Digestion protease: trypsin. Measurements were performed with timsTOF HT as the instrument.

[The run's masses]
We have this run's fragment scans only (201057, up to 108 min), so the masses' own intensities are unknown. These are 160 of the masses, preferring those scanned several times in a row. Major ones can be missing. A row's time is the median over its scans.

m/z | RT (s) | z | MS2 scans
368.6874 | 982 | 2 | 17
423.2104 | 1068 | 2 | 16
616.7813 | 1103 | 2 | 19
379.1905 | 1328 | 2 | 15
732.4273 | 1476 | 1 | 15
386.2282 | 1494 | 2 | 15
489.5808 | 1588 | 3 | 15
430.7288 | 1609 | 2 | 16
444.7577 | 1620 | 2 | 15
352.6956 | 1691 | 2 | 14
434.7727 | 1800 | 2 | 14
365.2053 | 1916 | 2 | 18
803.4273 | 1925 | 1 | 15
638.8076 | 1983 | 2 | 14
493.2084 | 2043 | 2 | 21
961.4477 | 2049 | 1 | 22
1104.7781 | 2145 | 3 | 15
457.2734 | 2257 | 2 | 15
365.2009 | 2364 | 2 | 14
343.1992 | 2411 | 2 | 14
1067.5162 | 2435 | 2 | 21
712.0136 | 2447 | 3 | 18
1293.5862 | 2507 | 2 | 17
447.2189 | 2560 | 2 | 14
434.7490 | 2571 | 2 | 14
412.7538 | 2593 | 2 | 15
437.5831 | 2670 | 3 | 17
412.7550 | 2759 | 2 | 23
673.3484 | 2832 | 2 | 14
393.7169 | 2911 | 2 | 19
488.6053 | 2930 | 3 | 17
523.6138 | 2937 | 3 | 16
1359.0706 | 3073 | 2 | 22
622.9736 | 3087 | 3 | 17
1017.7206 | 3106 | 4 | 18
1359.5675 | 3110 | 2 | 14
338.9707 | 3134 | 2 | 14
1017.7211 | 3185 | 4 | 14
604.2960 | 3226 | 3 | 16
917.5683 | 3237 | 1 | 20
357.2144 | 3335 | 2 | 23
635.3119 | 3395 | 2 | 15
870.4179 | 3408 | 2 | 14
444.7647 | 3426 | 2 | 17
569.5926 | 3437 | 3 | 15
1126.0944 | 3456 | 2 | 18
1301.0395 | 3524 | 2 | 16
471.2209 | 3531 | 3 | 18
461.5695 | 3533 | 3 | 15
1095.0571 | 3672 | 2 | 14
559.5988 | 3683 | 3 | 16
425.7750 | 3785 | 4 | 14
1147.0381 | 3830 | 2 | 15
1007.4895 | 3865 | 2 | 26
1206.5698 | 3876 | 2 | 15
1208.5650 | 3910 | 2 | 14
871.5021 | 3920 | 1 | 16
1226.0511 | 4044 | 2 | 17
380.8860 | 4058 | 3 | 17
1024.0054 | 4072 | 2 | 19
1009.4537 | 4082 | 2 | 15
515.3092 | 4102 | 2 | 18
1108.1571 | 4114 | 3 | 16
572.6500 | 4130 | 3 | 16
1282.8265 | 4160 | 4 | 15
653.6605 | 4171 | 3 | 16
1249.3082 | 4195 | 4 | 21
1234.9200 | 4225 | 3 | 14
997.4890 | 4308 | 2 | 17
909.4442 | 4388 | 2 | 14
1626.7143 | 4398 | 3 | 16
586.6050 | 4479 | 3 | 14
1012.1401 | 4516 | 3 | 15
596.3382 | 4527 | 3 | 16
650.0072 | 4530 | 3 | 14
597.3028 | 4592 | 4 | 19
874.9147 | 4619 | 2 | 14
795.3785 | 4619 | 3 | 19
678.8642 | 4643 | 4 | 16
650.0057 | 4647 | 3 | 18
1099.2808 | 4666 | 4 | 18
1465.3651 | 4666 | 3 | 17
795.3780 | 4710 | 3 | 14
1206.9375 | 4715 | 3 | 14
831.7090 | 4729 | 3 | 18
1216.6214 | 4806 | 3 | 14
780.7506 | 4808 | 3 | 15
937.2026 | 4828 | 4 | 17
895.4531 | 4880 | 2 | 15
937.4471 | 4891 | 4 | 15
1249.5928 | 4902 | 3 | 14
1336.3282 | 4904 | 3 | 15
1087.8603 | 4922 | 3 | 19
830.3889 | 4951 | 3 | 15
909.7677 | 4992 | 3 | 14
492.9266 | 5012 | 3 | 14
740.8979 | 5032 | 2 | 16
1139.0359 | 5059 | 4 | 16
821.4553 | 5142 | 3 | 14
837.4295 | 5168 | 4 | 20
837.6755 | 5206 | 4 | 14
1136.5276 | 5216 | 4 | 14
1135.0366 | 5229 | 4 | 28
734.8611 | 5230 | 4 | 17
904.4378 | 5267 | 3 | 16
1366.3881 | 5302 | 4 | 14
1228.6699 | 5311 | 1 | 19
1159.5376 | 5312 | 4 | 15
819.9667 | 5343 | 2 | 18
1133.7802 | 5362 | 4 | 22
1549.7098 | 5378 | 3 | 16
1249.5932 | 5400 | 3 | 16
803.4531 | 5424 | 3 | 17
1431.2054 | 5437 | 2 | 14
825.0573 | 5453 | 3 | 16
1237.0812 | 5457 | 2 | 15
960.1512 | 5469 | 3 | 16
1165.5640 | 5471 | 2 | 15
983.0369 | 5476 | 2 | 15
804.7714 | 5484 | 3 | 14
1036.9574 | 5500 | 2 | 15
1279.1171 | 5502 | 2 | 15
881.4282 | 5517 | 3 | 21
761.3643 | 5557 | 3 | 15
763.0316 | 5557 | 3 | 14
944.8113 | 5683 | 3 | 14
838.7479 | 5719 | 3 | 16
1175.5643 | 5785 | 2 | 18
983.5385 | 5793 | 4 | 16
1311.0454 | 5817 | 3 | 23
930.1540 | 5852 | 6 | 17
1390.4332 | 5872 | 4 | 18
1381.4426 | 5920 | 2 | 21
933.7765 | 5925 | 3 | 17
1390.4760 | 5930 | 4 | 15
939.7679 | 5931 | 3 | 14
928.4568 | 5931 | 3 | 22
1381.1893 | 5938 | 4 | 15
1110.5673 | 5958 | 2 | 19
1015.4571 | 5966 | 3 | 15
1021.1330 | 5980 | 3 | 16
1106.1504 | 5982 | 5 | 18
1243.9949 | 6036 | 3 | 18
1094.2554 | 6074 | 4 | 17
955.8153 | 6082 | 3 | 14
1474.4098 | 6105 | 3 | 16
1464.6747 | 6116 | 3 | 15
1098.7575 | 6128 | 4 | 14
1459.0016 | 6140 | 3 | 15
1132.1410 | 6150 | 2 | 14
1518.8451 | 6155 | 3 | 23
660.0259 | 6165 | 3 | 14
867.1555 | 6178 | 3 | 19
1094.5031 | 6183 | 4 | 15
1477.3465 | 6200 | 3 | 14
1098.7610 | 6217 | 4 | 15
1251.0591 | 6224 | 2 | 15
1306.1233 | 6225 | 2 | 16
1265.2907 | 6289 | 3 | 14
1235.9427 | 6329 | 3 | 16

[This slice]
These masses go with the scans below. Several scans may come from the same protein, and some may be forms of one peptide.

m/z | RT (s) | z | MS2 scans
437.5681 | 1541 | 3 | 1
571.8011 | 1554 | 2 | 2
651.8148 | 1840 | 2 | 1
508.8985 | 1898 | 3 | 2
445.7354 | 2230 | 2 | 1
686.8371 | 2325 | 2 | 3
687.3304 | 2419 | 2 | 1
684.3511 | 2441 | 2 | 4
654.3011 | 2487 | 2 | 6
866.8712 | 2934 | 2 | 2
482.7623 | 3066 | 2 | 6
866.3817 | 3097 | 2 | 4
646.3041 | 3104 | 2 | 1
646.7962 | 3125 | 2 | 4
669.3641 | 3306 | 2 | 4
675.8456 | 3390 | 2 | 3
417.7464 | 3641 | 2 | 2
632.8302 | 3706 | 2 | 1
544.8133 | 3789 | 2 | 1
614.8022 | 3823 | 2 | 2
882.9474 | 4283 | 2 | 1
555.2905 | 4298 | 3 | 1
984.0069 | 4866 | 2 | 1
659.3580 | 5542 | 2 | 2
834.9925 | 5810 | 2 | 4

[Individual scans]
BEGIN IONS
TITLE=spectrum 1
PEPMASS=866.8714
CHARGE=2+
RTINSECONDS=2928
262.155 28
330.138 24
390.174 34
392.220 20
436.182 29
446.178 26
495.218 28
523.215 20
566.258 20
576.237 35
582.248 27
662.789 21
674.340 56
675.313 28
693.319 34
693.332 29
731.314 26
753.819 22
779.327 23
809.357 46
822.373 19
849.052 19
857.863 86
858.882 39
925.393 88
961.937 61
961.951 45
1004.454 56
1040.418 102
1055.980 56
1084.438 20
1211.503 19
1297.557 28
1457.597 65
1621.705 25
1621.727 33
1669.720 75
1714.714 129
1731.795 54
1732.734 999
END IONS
Peak assignments:
582.248,y4
925.393,y7 +N[Deamidated]DI
1040.418,y8 +D
1297.557,y11 +SAV
436.182,b5
523.215,b6 +S
693.319,b8 +AV
779.327,y14-NH3²⁺
576.237,b7-H2O
675.313,b8-H2O
495.218,a6
857.863,precursor-H2O²⁺
1732.734,precursor
Possible identities:
1) GTGGYSAVDN[Deamidated]DIDEYR (confidence 0.75)
2) GTGGYSAVDNDIDEYR[Deamidated] (confidence 0.05)

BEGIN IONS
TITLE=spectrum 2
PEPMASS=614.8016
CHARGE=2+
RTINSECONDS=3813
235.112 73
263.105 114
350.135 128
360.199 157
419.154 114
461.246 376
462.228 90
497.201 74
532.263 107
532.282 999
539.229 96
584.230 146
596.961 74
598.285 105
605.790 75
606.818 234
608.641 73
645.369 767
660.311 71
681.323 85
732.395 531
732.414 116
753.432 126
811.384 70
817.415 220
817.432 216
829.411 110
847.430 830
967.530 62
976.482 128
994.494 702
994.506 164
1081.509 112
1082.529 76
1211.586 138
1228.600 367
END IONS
Peak assignments:
360.199,y3 +GQR
461.246,y4 +T
532.282,y5 +A
645.369,y6 +L
732.395,y7 +S
847.430,y8 +D
994.494,y9 +F
1081.509,y10 +S
235.112,b2 +FS
497.201,b4 +FD
584.230,b5 +S
829.411,y8-H2O
976.482,y9-H2O
532.263,y10-H2O²⁺
605.790,precursor-H2O²⁺
1228.600,precursor
263.105,int. FD
350.135,int. SFD
Possible identities:
1) FSFDSLATGQR (confidence 0.99)

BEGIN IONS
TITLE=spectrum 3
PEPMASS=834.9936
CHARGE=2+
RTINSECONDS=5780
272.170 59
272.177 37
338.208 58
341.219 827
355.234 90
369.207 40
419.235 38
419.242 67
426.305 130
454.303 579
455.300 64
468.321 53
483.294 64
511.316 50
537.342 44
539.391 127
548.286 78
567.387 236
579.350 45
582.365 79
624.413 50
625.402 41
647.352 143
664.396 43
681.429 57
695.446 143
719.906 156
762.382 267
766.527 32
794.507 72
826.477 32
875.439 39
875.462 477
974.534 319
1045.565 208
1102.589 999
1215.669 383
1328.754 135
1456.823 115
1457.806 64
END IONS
Peak assignments:
272.170,y2 +PR
419.242,y3 +F
548.286,y4 +E
647.352,y5 +V
762.382,y6 +D
875.462,y7 +I
974.534,y8 +V
1045.565,y9 +A
1102.589,y10 +G
1215.669,y11 +I
1328.754,y12 +I
1456.823,y13 +Q
341.219,b3 +IVQ
454.303,b4 +I
567.387,b5 +I
624.413,b6 +G
695.446,b7 +A
794.507,b8 +V
719.906,y13-H2O²⁺
426.305,a4
539.391,a5
826.477,precursor-NH3²⁺
355.234,int. QII
Possible identities:
1) IVQIIGAVIDVEFPR (confidence 0.99)

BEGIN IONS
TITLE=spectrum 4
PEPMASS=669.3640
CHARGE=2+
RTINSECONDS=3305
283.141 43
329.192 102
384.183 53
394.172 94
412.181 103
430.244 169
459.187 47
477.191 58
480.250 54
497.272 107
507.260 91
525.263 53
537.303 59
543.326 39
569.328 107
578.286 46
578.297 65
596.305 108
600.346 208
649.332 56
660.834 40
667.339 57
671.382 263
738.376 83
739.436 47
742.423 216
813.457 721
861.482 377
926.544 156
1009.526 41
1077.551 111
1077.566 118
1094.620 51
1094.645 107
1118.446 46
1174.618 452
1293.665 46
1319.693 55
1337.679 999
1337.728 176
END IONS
Peak assignments:
329.192,y3 +PGR
430.244,y4 +T
543.326,y5 +L
600.346,y6 +G
671.382,y7 +A
742.423,y8 +A
813.457,y9 +A
926.544,y10 +L
1094.620,y12 +PA
412.181,b5
525.263,b6 +L
596.305,b7 +A
667.339,b8 +A
738.376,b9 +A
1009.526,b12 +GLT
394.172,b5-H2O
507.260,b6-H2O
578.297,b7-H2O
649.332,b8-H2O
497.272,a6
283.141,int. GGPA
Possible identities:
1) EGGPALAAAGLTPGR (confidence 0.99)

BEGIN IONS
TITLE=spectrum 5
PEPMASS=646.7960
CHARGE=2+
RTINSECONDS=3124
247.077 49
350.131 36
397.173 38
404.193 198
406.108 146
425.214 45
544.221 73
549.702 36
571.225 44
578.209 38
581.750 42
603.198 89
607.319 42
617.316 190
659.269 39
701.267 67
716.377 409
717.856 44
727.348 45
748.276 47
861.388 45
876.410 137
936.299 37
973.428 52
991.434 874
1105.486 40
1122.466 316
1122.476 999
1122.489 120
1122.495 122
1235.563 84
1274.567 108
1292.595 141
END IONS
Peak assignments:
404.193,y3 +C[Carbamidomethyl]PK
617.316,y5 +NV
716.377,y6 +V
876.410,y7 +C[Carbamidomethyl]
991.434,y8 +N[Deamidated]
1122.476,y9 +M
1235.563,y10 +I
247.077,int. MN[Deamidated]
Possible identities:
1) GIMN[Deamidated]C[Carbamidomethyl]VNVC[Carbamidomethyl]PK (confidence 0.99)

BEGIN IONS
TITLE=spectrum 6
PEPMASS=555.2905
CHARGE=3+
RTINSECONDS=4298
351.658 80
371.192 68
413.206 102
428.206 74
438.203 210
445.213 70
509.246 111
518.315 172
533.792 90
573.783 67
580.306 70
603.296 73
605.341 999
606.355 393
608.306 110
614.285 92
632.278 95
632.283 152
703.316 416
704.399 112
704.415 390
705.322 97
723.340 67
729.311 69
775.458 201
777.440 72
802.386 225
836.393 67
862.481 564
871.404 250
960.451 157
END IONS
Peak assignments:
518.315,y4
605.341,y5 +S
704.415,y6 +V
775.458,y7 +A
862.481,y8 +S
632.278,b7
703.316,b8 +A
802.386,b9 +V
445.213,b10²⁺ +S
960.451,b11 +A
573.783,b13²⁺ +VS
428.206,b5-H2O
871.404,b10-H2O
438.203,int. PPGAD
Possible identities:
1) GHPPGADAVSAVSMLVR (confidence 0.90)

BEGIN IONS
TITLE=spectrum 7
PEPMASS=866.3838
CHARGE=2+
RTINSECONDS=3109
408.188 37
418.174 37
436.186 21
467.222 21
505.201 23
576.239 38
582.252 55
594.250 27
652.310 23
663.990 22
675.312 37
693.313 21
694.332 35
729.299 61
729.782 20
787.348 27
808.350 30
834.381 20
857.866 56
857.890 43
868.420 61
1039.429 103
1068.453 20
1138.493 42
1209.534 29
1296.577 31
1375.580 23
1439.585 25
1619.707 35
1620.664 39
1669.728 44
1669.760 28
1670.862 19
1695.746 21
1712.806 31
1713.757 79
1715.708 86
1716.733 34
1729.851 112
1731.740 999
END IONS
Peak assignments:
467.222,y3 +EYR
582.252,y4 +D
1039.429,y8
1138.493,y9 +V
1209.534,y10 +A
1296.577,y11 +S
787.348,y14²⁺ +GGY
436.186,b5
594.250,b7 +SA
693.313,b8 +V
808.350,b9 +D
418.174,b5-H2O
505.201,b6-H2O
576.239,b7-H2O
675.312,b8-H2O
408.188,a5
857.866,precursor-NH3²⁺
1731.740,precursor
Possible identities:
1) GTGGYSAVDNDIDEYR (confidence 0.99)

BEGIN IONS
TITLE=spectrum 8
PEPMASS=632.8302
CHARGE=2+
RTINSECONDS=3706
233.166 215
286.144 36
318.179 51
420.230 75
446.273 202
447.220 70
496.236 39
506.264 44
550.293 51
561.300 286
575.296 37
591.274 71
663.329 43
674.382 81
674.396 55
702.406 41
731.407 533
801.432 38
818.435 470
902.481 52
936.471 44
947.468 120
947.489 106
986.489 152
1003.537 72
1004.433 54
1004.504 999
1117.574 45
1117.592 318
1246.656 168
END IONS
Peak assignments:
446.273,y4
561.300,y5 +D
674.382,y6 +I
731.407,y7 +G
818.435,y8 +S
947.489,y9 +E
1004.504,y10 +G
1117.592,y11 +L
318.179,b3 +FLG
447.220,b4 +E
591.274,b6 +SG
986.489,y10-H2O
550.293,y11-H2O²⁺
233.166,a2
Possible identities:
1) FLGESGIDAISR (confidence 0.99)

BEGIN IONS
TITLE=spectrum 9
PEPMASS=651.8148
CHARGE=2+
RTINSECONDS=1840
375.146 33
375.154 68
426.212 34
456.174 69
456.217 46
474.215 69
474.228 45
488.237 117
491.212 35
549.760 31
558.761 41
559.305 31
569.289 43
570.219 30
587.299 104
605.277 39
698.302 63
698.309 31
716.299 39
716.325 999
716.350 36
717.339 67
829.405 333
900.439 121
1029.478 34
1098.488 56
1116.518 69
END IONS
Peak assignments:
491.212,y4
716.325,y6 +PQ
829.405,y7 +L
900.439,y8 +A
1029.478,y9 +E
1116.518,y10 +S
558.761,y10²⁺
474.215,b5
587.299,b6 +L
698.309,y6-H2O
1098.488,y10-H2O
549.760,y10-H2O²⁺
456.217,b5-H2O
569.289,b6-H2O
559.305,a6
Possible identities:
1) VSSEALPQDNN[Deamidated]K (confidence 0.55)
2) VSSEALPQDN[Deamidated]NK (confidence 0.40)

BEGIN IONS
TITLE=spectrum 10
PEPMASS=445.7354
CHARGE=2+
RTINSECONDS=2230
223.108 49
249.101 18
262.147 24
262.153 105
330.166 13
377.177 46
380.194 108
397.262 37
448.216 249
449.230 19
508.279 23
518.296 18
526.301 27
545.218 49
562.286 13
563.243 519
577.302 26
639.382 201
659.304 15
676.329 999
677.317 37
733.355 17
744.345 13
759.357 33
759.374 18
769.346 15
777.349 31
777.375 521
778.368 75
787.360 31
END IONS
Peak assignments:
262.153,y2 +SR
377.177,y3 +D
448.216,y4 +A
563.243,y5 +D
676.329,y6 +L
777.375,y7 +T
659.304,y6-NH3
759.357,y7-H2O
330.166,int. TLD
Possible identities:
1) LTLDADSR (confidence 0.99)

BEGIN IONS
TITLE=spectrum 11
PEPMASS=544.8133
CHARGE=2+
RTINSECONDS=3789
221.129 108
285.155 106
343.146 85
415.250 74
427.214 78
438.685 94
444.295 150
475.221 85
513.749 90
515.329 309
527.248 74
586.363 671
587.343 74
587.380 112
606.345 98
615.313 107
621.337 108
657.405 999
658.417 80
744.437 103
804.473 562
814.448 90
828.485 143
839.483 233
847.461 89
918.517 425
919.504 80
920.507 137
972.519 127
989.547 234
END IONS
Peak assignments:
444.295,y4
515.329,y5 +A
586.363,y6 +A
657.405,y7 +A
804.473,y8 +F
918.517,y9 +N
989.547,y10 +A
285.155,b3 +VAN
972.519,y10-NH3
Possible identities:
1) VANFAAAIGVR (confidence 0.99)

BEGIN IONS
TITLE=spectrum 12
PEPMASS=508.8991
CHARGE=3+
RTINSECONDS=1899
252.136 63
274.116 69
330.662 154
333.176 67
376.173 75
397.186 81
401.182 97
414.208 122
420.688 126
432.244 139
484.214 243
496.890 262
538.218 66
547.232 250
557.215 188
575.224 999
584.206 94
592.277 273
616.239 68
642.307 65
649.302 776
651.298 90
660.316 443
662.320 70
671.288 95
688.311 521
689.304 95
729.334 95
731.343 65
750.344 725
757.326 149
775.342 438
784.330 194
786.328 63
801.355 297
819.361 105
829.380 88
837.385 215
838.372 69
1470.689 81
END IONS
Peak assignments:
333.176,y3 +DAK
432.244,y4 +V
592.277,y5 +C[Carbamidomethyl]
649.302,y6 +G
750.344,y7 +T
837.385,y8 +S
575.224,b4
688.311,b5 +L
775.342,b6 +S
547.232,b9²⁺ +TGC[Carbamidomethyl]
819.361,y8-H2O
397.186,b3-H2O
557.215,b4-H2O
671.288,b5-NH3
757.326,b6-H2O
538.218,b9-H2O²⁺
660.316,a5
Possible identities:
1) EREC[Carbamidomethyl]LSTGC[Carbamidomethyl]VDAK (confidence 0.99)

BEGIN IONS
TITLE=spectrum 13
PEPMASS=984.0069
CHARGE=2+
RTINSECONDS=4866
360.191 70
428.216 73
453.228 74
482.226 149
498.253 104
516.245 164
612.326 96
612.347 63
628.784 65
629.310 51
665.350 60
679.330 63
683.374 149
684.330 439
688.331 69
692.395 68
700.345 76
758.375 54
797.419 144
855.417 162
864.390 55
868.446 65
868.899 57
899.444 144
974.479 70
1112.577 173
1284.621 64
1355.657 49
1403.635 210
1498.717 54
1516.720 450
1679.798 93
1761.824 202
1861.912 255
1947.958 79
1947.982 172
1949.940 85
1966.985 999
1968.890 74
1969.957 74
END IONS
Peak assignments:
516.245,y4
684.330,y6 +PA
797.419,y7 +L
868.446,y8 +A
1112.577,y10 +PF
1284.621,y12 +GD
1355.657,y13 +A
428.216,b4
612.326,b6 +AL
683.374,b7 +A
855.417,b9 +GD
482.226,b5-NH3
665.350,b7-H2O
1966.985,precursor
Possible identities:
1) QLDAALAGDPFALPAPEDR (confidence 0.90)

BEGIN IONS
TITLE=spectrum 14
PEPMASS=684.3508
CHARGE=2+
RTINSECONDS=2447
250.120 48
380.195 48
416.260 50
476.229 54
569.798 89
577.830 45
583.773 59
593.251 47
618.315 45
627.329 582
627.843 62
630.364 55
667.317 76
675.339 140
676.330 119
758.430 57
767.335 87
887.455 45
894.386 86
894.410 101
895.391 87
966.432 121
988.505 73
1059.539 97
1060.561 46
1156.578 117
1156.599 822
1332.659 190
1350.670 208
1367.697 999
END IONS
Peak assignments:
416.260,y3 +LQR
630.364,y5 +VD
758.430,y6 +Q
887.455,y7 +E
988.505,y8 +T
1059.539,y9 +A
1156.599,y10 +P
627.329,y11²⁺ +P
380.195,b4
569.798,y10-H2O²⁺
618.315,y11-H2O²⁺
593.251,b6-NH3
675.339,precursor-H2O²⁺
1367.697,precursor
Possible identities:
1) NPPATEQVDLQR (confidence 0.99)

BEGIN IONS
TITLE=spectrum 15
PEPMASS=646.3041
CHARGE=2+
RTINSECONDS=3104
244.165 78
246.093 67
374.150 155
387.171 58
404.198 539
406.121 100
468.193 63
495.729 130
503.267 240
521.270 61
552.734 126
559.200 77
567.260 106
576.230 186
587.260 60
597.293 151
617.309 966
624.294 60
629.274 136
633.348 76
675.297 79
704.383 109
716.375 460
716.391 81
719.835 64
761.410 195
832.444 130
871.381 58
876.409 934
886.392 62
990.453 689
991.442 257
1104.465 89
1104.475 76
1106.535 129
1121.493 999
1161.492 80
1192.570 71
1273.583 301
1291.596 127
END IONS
Compared with scan 5, the neutral mass is about 0.98 Da lighter. Recurring here: that scan's y3, y5, y6 and y7. Moved by the same mass: that scan's y8 to 990.453, y9 to 1121.493.
Peak assignments:
244.165,y2 +PK
404.198,y3 +C[Carbamidomethyl]
503.267,y4 +V
617.309,y5 +N
716.375,y6 +V
876.409,y7 +C[Carbamidomethyl]
990.453,y8 +N
495.729,y8²⁺
1121.493,y9 +M
576.230,b5
675.297,b6 +V
387.171,y3-NH3
1104.465,y9-NH3
552.734,y9-NH3²⁺
559.200,b5-NH3
871.381,b8-NH3
1291.596,precursor
246.093,int. MN
374.150,int. NC[Carbamidomethyl]V
406.121,int. MNC[Carbamidomethyl]
Possible identities:
1) GIMNC[Carbamidomethyl]VNVC[Carbamidomethyl]PK (confidence 0.99)

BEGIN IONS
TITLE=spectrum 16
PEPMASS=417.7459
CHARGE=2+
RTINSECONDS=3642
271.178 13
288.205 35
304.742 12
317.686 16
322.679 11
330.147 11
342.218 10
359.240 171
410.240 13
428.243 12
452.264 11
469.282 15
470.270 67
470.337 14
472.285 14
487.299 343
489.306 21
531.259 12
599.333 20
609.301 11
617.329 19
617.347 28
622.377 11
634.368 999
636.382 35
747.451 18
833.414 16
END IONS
Peak assignments:
288.205,y2 +LR
359.240,y3 +A
487.299,y4 +Q
634.368,y5 +F
317.686,y5²⁺
747.451,y6 +L
271.178,y2-NH3
342.218,y3-NH3
470.270,y4-NH3
617.347,y5-NH3
Possible identities:
1) SLFQALR (confidence 0.95)

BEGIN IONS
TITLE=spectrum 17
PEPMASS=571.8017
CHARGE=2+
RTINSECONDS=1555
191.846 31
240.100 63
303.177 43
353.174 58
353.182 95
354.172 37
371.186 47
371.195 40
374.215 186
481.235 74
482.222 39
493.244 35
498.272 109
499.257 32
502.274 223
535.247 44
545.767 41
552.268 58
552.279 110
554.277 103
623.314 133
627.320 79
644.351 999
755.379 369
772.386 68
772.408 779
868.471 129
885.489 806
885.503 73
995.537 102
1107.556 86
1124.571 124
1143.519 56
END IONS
Peak assignments:
303.177,y2 +QR
374.215,y3 +A
502.274,y4 +Q
644.351,y6 +AA
772.408,y7 +Q
885.489,y8 +L
371.195,b3 +EQL
499.257,b4 +Q
627.320,y6-NH3
755.379,y7-NH3
868.471,y8-NH3
240.100,b2-H2O
353.182,b3-H2O
354.172,b3-NH3
481.235,b4-H2O
482.222,b4-NH3
552.279,b5-H2O
623.314,b6-H2O
Possible identities:
1) EQLQAAQAQR (confidence 0.99)

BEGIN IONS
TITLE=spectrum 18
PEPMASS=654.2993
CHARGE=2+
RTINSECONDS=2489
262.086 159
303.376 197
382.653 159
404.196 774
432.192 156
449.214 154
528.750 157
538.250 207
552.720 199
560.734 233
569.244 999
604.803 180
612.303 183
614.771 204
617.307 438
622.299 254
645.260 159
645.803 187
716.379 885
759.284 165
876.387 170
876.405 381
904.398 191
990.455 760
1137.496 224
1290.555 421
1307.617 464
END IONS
Against scan 15, this peptide measures about 15.99 Da heavier. Recurring here: scan 15's y3, y5, y6, y7 and y8. Moved by the same mass: that scan's y9 to 1137.496.
Peak assignments:
404.196,y3 +C[Carbamidomethyl]PK
617.307,y5 +NV
716.379,y6 +V
876.405,y7 +C[Carbamidomethyl]
990.455,y8 +N
1137.496,y9 +M[Oxidation]
569.244,y9²⁺
432.192,b4
904.398,b8
560.734,y9-NH3²⁺
622.299,precursor-CH4SO²⁺
262.086,int. M[Oxidation]N
Possible identities:
1) GIM[Oxidation]NC[Carbamidomethyl]VNVC[Carbamidomethyl]PK (confidence 0.99)

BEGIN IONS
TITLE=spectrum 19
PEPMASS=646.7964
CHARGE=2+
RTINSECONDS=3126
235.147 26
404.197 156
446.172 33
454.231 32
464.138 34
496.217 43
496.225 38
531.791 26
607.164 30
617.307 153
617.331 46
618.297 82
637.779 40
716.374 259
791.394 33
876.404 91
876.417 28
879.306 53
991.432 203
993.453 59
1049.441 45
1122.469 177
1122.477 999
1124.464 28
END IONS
The same precursor as scan 5 and at about the same time. The peaks in common include scan 5's y3, y5, y6, y7, y8 and y9.
Peak assignments:
404.197,y3 +C[Carbamidomethyl]PK
617.307,y5 +NV
716.374,y6 +V
876.404,y7 +C[Carbamidomethyl]
991.432,y8 +N[Deamidated]
496.217,y8²⁺
1122.477,y9 +M
637.779,precursor-H2O²⁺
Possible identities:
1) GIMN[Deamidated]C[Carbamidomethyl]VNVC[Carbamidomethyl]PK (confidence 0.99)

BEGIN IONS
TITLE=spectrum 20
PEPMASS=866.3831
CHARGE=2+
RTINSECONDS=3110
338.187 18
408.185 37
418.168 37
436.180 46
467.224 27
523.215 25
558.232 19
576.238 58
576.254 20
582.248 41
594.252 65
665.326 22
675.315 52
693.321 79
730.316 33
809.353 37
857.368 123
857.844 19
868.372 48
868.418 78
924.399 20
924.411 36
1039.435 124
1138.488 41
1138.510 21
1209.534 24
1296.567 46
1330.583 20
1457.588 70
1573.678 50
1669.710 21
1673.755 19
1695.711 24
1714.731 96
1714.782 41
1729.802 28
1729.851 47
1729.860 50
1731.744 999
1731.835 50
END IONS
The same precursor as scan 7 and at about the same time. Recurring here: that scan's b7, b8, y3, y4, y8, y9, y10 and y11.
Peak assignments:
338.187,y2 +YR
467.224,y3 +E
582.248,y4 +D
924.411,y7 +NDI
1039.435,y8 +D
1138.510,y9 +V
1209.534,y10 +A
1296.567,y11 +S
730.316,y12²⁺ +Y
1573.678,y14 +GG
436.180,b5
523.215,b6 +S
594.252,b7 +A
693.321,b8 +V
418.168,b5-H2O
576.238,b7-H2O
675.315,b8-H2O
408.185,a5
665.326,a8
857.368,precursor-H2O²⁺
1731.744,precursor
Possible identities:
1) GTGGYSAVDNDIDEYR (confidence 0.99)

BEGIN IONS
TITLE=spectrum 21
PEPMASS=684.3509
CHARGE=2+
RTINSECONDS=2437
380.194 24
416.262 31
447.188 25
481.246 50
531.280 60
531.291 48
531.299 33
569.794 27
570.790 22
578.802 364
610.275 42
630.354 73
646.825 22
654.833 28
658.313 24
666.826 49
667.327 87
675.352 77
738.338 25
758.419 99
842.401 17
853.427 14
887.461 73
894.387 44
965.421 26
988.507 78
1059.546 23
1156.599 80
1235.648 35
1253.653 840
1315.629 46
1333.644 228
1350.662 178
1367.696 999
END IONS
The same precursor as scan 14 and at about the same time. Recurring here: scan 14's b4, y3, y5, y6, y7, y8, y9 and y10.
Peak assignments:
416.262,y3 +LQR
531.291,y4 +D
630.354,y5 +V
758.419,y6 +Q
887.461,y7 +E
988.507,y8 +T
1059.546,y9 +A
1156.599,y10 +P
578.802,y10²⁺
1253.653,y11 +P
380.194,b4
481.246,b5 +T
738.338,b7 +EQ
569.794,y10-H2O²⁺
1235.648,y11-H2O
675.352,precursor-H2O²⁺
1367.696,precursor
Possible identities:
1) NPPATEQVDLQR (confidence 0.99)

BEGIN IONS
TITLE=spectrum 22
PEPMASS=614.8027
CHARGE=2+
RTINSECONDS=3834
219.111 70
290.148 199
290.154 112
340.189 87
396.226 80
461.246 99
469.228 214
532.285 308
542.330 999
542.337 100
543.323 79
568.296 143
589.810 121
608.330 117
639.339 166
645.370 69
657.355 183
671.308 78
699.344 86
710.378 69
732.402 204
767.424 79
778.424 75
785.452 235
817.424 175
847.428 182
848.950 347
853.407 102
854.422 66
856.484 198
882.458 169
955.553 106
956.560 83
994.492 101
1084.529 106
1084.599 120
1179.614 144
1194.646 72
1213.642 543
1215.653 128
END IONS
Same precursor as scan 2 and at about the same time. Recurring here: that scan's y4, y5, y6, y7, y8 and y9.
Peak assignments:
461.246,y4
532.285,y5 +A
645.370,y6 +L
732.402,y7 +S
847.428,y8 +D
994.492,y9 +F
Possible identities:
1) FSFDSLATGQR (confidence 0.90)
Further peaks fit a co-eluting peptide: FAAMPIEEVAKDPQAVK (3+, m/z 615.33): b2 219.111, b3 290.148, y5 542.330, y6 657.355, y7 785.452, y9 955.553, y10 1084.599, y11 1213.642

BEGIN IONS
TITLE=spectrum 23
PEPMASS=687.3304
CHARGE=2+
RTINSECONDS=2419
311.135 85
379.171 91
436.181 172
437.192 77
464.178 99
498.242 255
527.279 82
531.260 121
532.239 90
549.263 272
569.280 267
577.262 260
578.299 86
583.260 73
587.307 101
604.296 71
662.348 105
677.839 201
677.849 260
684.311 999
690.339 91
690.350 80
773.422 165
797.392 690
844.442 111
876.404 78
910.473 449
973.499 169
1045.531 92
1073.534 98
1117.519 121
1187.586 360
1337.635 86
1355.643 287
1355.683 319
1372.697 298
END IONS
Peak assignments:
498.242,y4
569.280,y5 +A
684.311,y6 +N[Deamidated]
797.392,y7 +I
910.473,y8 +L
1073.534,y9 +Y
1187.586,y11 +GG
464.178,b5
577.262,b6 +L
690.350,b7 +I
876.404,b9 +N[Deamidated]A
436.181,a5
549.263,a6
662.348,a7
Possible identities:
1) GEGGYLIN[Deamidated]AHGER (confidence 0.99)

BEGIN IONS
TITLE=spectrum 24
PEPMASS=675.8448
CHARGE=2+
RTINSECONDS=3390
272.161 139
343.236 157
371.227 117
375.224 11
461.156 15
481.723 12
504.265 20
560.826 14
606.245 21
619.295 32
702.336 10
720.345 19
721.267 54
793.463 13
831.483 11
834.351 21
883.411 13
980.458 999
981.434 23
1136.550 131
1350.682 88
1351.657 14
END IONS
Peak assignments:
375.224,y3 +DIK
504.265,y4 +E
619.295,y5 +D
720.345,y6 +T
883.411,y7 +Y
980.458,y8 +P
1136.550,y10 +GV
272.161,b3 +TLG
371.227,b4 +V
702.336,y6-H2O
481.723,y8-H2O²⁺
343.236,a4
1350.682,precursor
461.156,int. TDED
606.245,int. PYTDE
721.267,int. PYTDED
Possible identities:
1) TLGVPYTDEDIK (confidence 0.99)

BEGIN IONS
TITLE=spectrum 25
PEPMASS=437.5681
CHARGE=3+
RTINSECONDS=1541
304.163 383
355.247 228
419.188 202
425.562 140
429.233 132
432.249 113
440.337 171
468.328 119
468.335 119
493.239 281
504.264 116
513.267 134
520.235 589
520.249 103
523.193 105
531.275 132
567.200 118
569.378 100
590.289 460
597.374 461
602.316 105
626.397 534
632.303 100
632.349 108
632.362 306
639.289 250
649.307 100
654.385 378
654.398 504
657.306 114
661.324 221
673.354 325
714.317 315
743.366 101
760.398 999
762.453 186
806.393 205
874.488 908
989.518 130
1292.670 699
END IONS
Peak assignments:
304.163,y2 +ER
419.188,y3 +D
520.235,y4 +T
657.306,y5 +H
714.317,y6 +G
355.247,b3 +RVV
468.328,b4 +L
597.374,b5 +E
654.398,b6 +G
504.264,b9²⁺ +HTD
639.289,y5-H2O
874.488,b8-H2O
989.518,b9-H2O
440.337,a4
569.378,a5
626.397,a6
Possible identities:
1) RVVLEGHTDER (confidence 0.99)

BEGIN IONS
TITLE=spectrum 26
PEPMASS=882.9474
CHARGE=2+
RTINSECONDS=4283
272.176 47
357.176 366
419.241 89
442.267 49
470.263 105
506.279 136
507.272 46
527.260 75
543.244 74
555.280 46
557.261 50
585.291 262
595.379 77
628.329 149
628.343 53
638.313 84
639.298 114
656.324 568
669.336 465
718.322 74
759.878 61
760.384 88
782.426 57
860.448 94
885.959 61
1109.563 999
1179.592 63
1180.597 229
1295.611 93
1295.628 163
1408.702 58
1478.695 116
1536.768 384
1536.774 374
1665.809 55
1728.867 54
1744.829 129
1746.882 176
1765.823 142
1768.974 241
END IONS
Peak assignments:
272.176,y2 +PR
419.241,y3 +F
506.279,y4 +S
669.336,y5 +Y
782.426,y6 +I
1109.563,y9 +PET
555.280,y9²⁺
1180.597,y10 +A
1295.628,y11 +D
1408.702,y12 +L
1536.768,y13 +Q
1665.809,y14 +E
357.176,b3 +VEQ
470.263,b4 +L
585.291,b5 +D
656.324,b6 +A
759.878,y13-H2O²⁺
760.384,y13-NH3²⁺
638.313,b6-H2O
639.298,b6-NH3
442.267,a4
628.329,a6
Possible identities:
1) VEQLDAPETIYSFPR (confidence 0.99)

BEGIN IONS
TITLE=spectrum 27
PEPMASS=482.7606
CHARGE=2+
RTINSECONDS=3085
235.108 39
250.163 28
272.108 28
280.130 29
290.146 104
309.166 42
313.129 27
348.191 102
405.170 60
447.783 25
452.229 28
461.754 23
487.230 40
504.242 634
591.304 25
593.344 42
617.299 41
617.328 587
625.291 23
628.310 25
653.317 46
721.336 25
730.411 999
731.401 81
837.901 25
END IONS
Peak assignments:
290.146,y2 +DR
405.170,y3 +D
504.242,y4 +V
617.328,y5 +I
309.166,y5²⁺
730.411,y6 +L
235.108,b2 +AY
348.191,b3 +L
Possible identities:
1) AYLIVDDR (confidence 0.99)

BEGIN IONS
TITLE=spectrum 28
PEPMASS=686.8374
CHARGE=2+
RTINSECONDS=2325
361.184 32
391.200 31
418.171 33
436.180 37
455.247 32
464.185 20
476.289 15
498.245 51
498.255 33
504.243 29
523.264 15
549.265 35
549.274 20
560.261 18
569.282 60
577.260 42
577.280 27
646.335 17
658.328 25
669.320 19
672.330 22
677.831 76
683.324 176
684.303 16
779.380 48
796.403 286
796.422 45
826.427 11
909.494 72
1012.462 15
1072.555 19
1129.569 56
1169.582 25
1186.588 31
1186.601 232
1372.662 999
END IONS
Against scan 23, this peptide measures about 0.99 Da lighter. The peaks in common include scan 23's b5, b6, y4 and y5. Shifted by that mass: scan 23's y6 to 683.324, y7 to 796.403, y8 to 909.494, y9 to 1072.555, y11 to 1186.601.
Peak assignments:
361.184,y3 +GER
498.245,y4 +H
569.282,y5 +A
683.324,y6 +N
796.403,y7 +I
909.494,y8 +L
455.247,y8²⁺
1072.555,y9 +Y
1129.569,y10 +G
1186.601,y11 +G
658.328,y12²⁺ +E
464.185,b5
577.260,b6 +L
779.380,y7-NH3
1169.582,y11-NH3
672.330,b7-H2O
549.265,a6
677.831,precursor-H2O²⁺
1372.662,precursor
391.200,int. GGYL
Possible identities:
1) GEGGYLINAHGER (confidence 0.99)

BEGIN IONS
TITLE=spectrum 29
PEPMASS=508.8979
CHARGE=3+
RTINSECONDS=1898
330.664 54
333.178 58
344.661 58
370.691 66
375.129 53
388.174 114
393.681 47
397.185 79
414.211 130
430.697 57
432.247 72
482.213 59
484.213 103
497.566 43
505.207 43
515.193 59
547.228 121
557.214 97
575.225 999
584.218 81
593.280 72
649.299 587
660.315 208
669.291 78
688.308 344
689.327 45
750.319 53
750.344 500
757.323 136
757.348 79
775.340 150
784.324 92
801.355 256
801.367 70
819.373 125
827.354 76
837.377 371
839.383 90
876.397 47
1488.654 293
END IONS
Same precursor as scan 12 and at about the same time. Recurring here: scan 12's b5, b6, b9²⁺, y3, y4, y6, y7 and y8.
Peak assignments:
333.178,y3 +DAK
432.247,y4 +V
649.299,y6 +GC[Carbamidomethyl]
750.344,y7 +T
837.377,y8 +S
575.225,b4
688.308,b5 +L
344.661,b5²⁺
775.340,b6 +S
388.174,b6²⁺
876.397,b7 +T
547.228,b9²⁺ +GC[Carbamidomethyl]
819.373,y8-H2O
689.327,y12-H2O²⁺
397.185,b3-H2O
557.214,b4-H2O
757.323,b6-H2O
660.315,a5
Possible identities:
1) EREC[Carbamidomethyl]LSTGC[Carbamidomethyl]VDAK (confidence 0.99)

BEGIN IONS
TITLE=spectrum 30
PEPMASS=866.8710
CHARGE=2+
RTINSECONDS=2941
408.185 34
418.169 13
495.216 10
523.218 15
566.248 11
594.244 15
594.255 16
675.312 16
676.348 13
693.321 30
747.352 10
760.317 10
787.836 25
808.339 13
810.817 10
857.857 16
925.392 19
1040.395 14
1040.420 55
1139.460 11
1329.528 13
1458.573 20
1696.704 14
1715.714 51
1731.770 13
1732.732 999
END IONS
Relative to scan 7, this peptide measures about 0.97 Da heavier. Shared peaks include that scan's b7, b8 and b9. Moved by the same mass, divided by the ion's charge: that scan's y8 to 1040.420, y14²⁺ to 787.836.
Peak assignments:
925.392,y7
1040.420,y8 +D
787.836,y14²⁺
523.218,b6
594.255,b7 +A
693.321,b8 +V
808.339,b9 +D
418.169,b5-H2O
675.312,b8-H2O
857.857,precursor-H2O²⁺
1732.732,precursor
Possible identities:
1) GTGGYSAVDN[Deamidated]DIDEYR (confidence 0.75)
2) GTGGYSAVDNDIDEYR[Deamidated] (confidence 0.05)

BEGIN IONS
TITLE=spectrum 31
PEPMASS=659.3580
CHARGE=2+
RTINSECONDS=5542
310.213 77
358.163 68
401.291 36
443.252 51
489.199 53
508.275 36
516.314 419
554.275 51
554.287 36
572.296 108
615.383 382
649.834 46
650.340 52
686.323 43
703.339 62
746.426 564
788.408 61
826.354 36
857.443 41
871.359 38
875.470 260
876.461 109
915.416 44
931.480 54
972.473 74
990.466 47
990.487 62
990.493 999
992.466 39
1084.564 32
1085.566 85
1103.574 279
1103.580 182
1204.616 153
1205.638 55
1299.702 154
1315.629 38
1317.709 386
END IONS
Peak assignments:
401.291,y3 +LIR
516.314,y4 +D
615.383,y5 +V
746.426,y6 +M
875.470,y7 +E
990.493,y8 +D
1103.574,y9 +I
1204.616,y10 +T
443.252,b4
572.296,b5 +E
703.339,b6 +M
857.443,y7-H2O
972.473,y8-H2O
1085.566,y9-H2O
310.213,b3-H2O
554.287,b5-H2O
1317.709,precursor
358.163,int. IDE
Possible identities:
1) LTIDEMVDLIR (confidence 0.99)

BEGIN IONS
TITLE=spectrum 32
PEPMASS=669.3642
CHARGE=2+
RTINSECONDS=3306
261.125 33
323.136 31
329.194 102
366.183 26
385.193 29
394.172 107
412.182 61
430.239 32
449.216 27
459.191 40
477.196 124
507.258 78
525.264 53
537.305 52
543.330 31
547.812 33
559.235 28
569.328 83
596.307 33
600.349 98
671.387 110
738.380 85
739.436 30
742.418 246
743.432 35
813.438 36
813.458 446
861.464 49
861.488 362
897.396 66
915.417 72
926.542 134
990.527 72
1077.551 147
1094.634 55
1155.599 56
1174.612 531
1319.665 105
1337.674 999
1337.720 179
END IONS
Same precursor as scan 4 and at about the same time. The peaks in common include scan 4's y4, y5, y6, y7, y8, y9, y10 and y12.
Peak assignments:
329.194,y3 +PGR
430.239,y4 +T
543.330,y5 +L
600.349,y6 +G
671.387,y7 +A
742.418,y8 +A
813.458,y9 +A
926.542,y10 +L
1094.634,y12 +PA
547.812,y12²⁺
412.182,b5
525.264,b6 +L
596.307,b7 +A
738.380,b9 +AA
323.136,b4-H2O
394.172,b5-H2O
507.258,b6-H2O
1337.720,precursor
Possible identities:
1) EGGPALAAAGLTPGR (confidence 0.99)
Further peaks fit a co-eluting peptide: YPSEPNINYIK (2+, m/z 669.34): b2 261.125, b4 477.196, y4 537.305, y7 861.488, b8 915.417, y8 990.527, y9 1077.551, y10 1174.612

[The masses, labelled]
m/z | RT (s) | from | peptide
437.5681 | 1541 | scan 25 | RVVLEGHTDER
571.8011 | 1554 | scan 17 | EQLQAAQAQR
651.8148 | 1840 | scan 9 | VSSEALPQDNN[Deamidated]K (site uncertain)
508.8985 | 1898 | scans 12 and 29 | EREC[Carbamidomethyl]LSTGC[Carbamidomethyl]VDAK
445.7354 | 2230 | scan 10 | LTLDADSR
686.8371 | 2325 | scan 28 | GEGGYLINAHGER
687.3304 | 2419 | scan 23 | GEGGYLIN[Deamidated]AHGER
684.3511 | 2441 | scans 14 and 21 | NPPATEQVDLQR
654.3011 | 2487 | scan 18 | GIM[Oxidation]NC[Carbamidomethyl]VNVC[Carbamidomethyl]PK
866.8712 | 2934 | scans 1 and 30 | GTGGYSAVDN[Deamidated]DIDEYR (uncertain)
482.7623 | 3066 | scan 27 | AYLIVDDR
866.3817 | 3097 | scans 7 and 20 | GTGGYSAVDNDIDEYR
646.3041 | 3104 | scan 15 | GIMNC[Carbamidomethyl]VNVC[Carbamidomethyl]PK
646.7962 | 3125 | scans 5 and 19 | GIMN[Deamidated]C[Carbamidomethyl]VNVC[Carbamidomethyl]PK
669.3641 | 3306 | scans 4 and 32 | EGGPALAAAGLTPGR
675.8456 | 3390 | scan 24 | TLGVPYTDEDIK
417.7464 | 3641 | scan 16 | SLFQALR
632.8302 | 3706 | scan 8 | FLGESGIDAISR
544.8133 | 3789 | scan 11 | VANFAAAIGVR
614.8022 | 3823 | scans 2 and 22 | FSFDSLATGQR
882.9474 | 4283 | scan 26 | VEQLDAPETIYSFPR
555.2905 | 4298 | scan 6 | GHPPGADAVSAVSMLVR
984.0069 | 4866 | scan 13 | QLDAALAGDPFALPAPEDR
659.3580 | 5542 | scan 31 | LTIDEMVDLIR
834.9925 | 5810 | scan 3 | IVQIIGAVIDVEFPR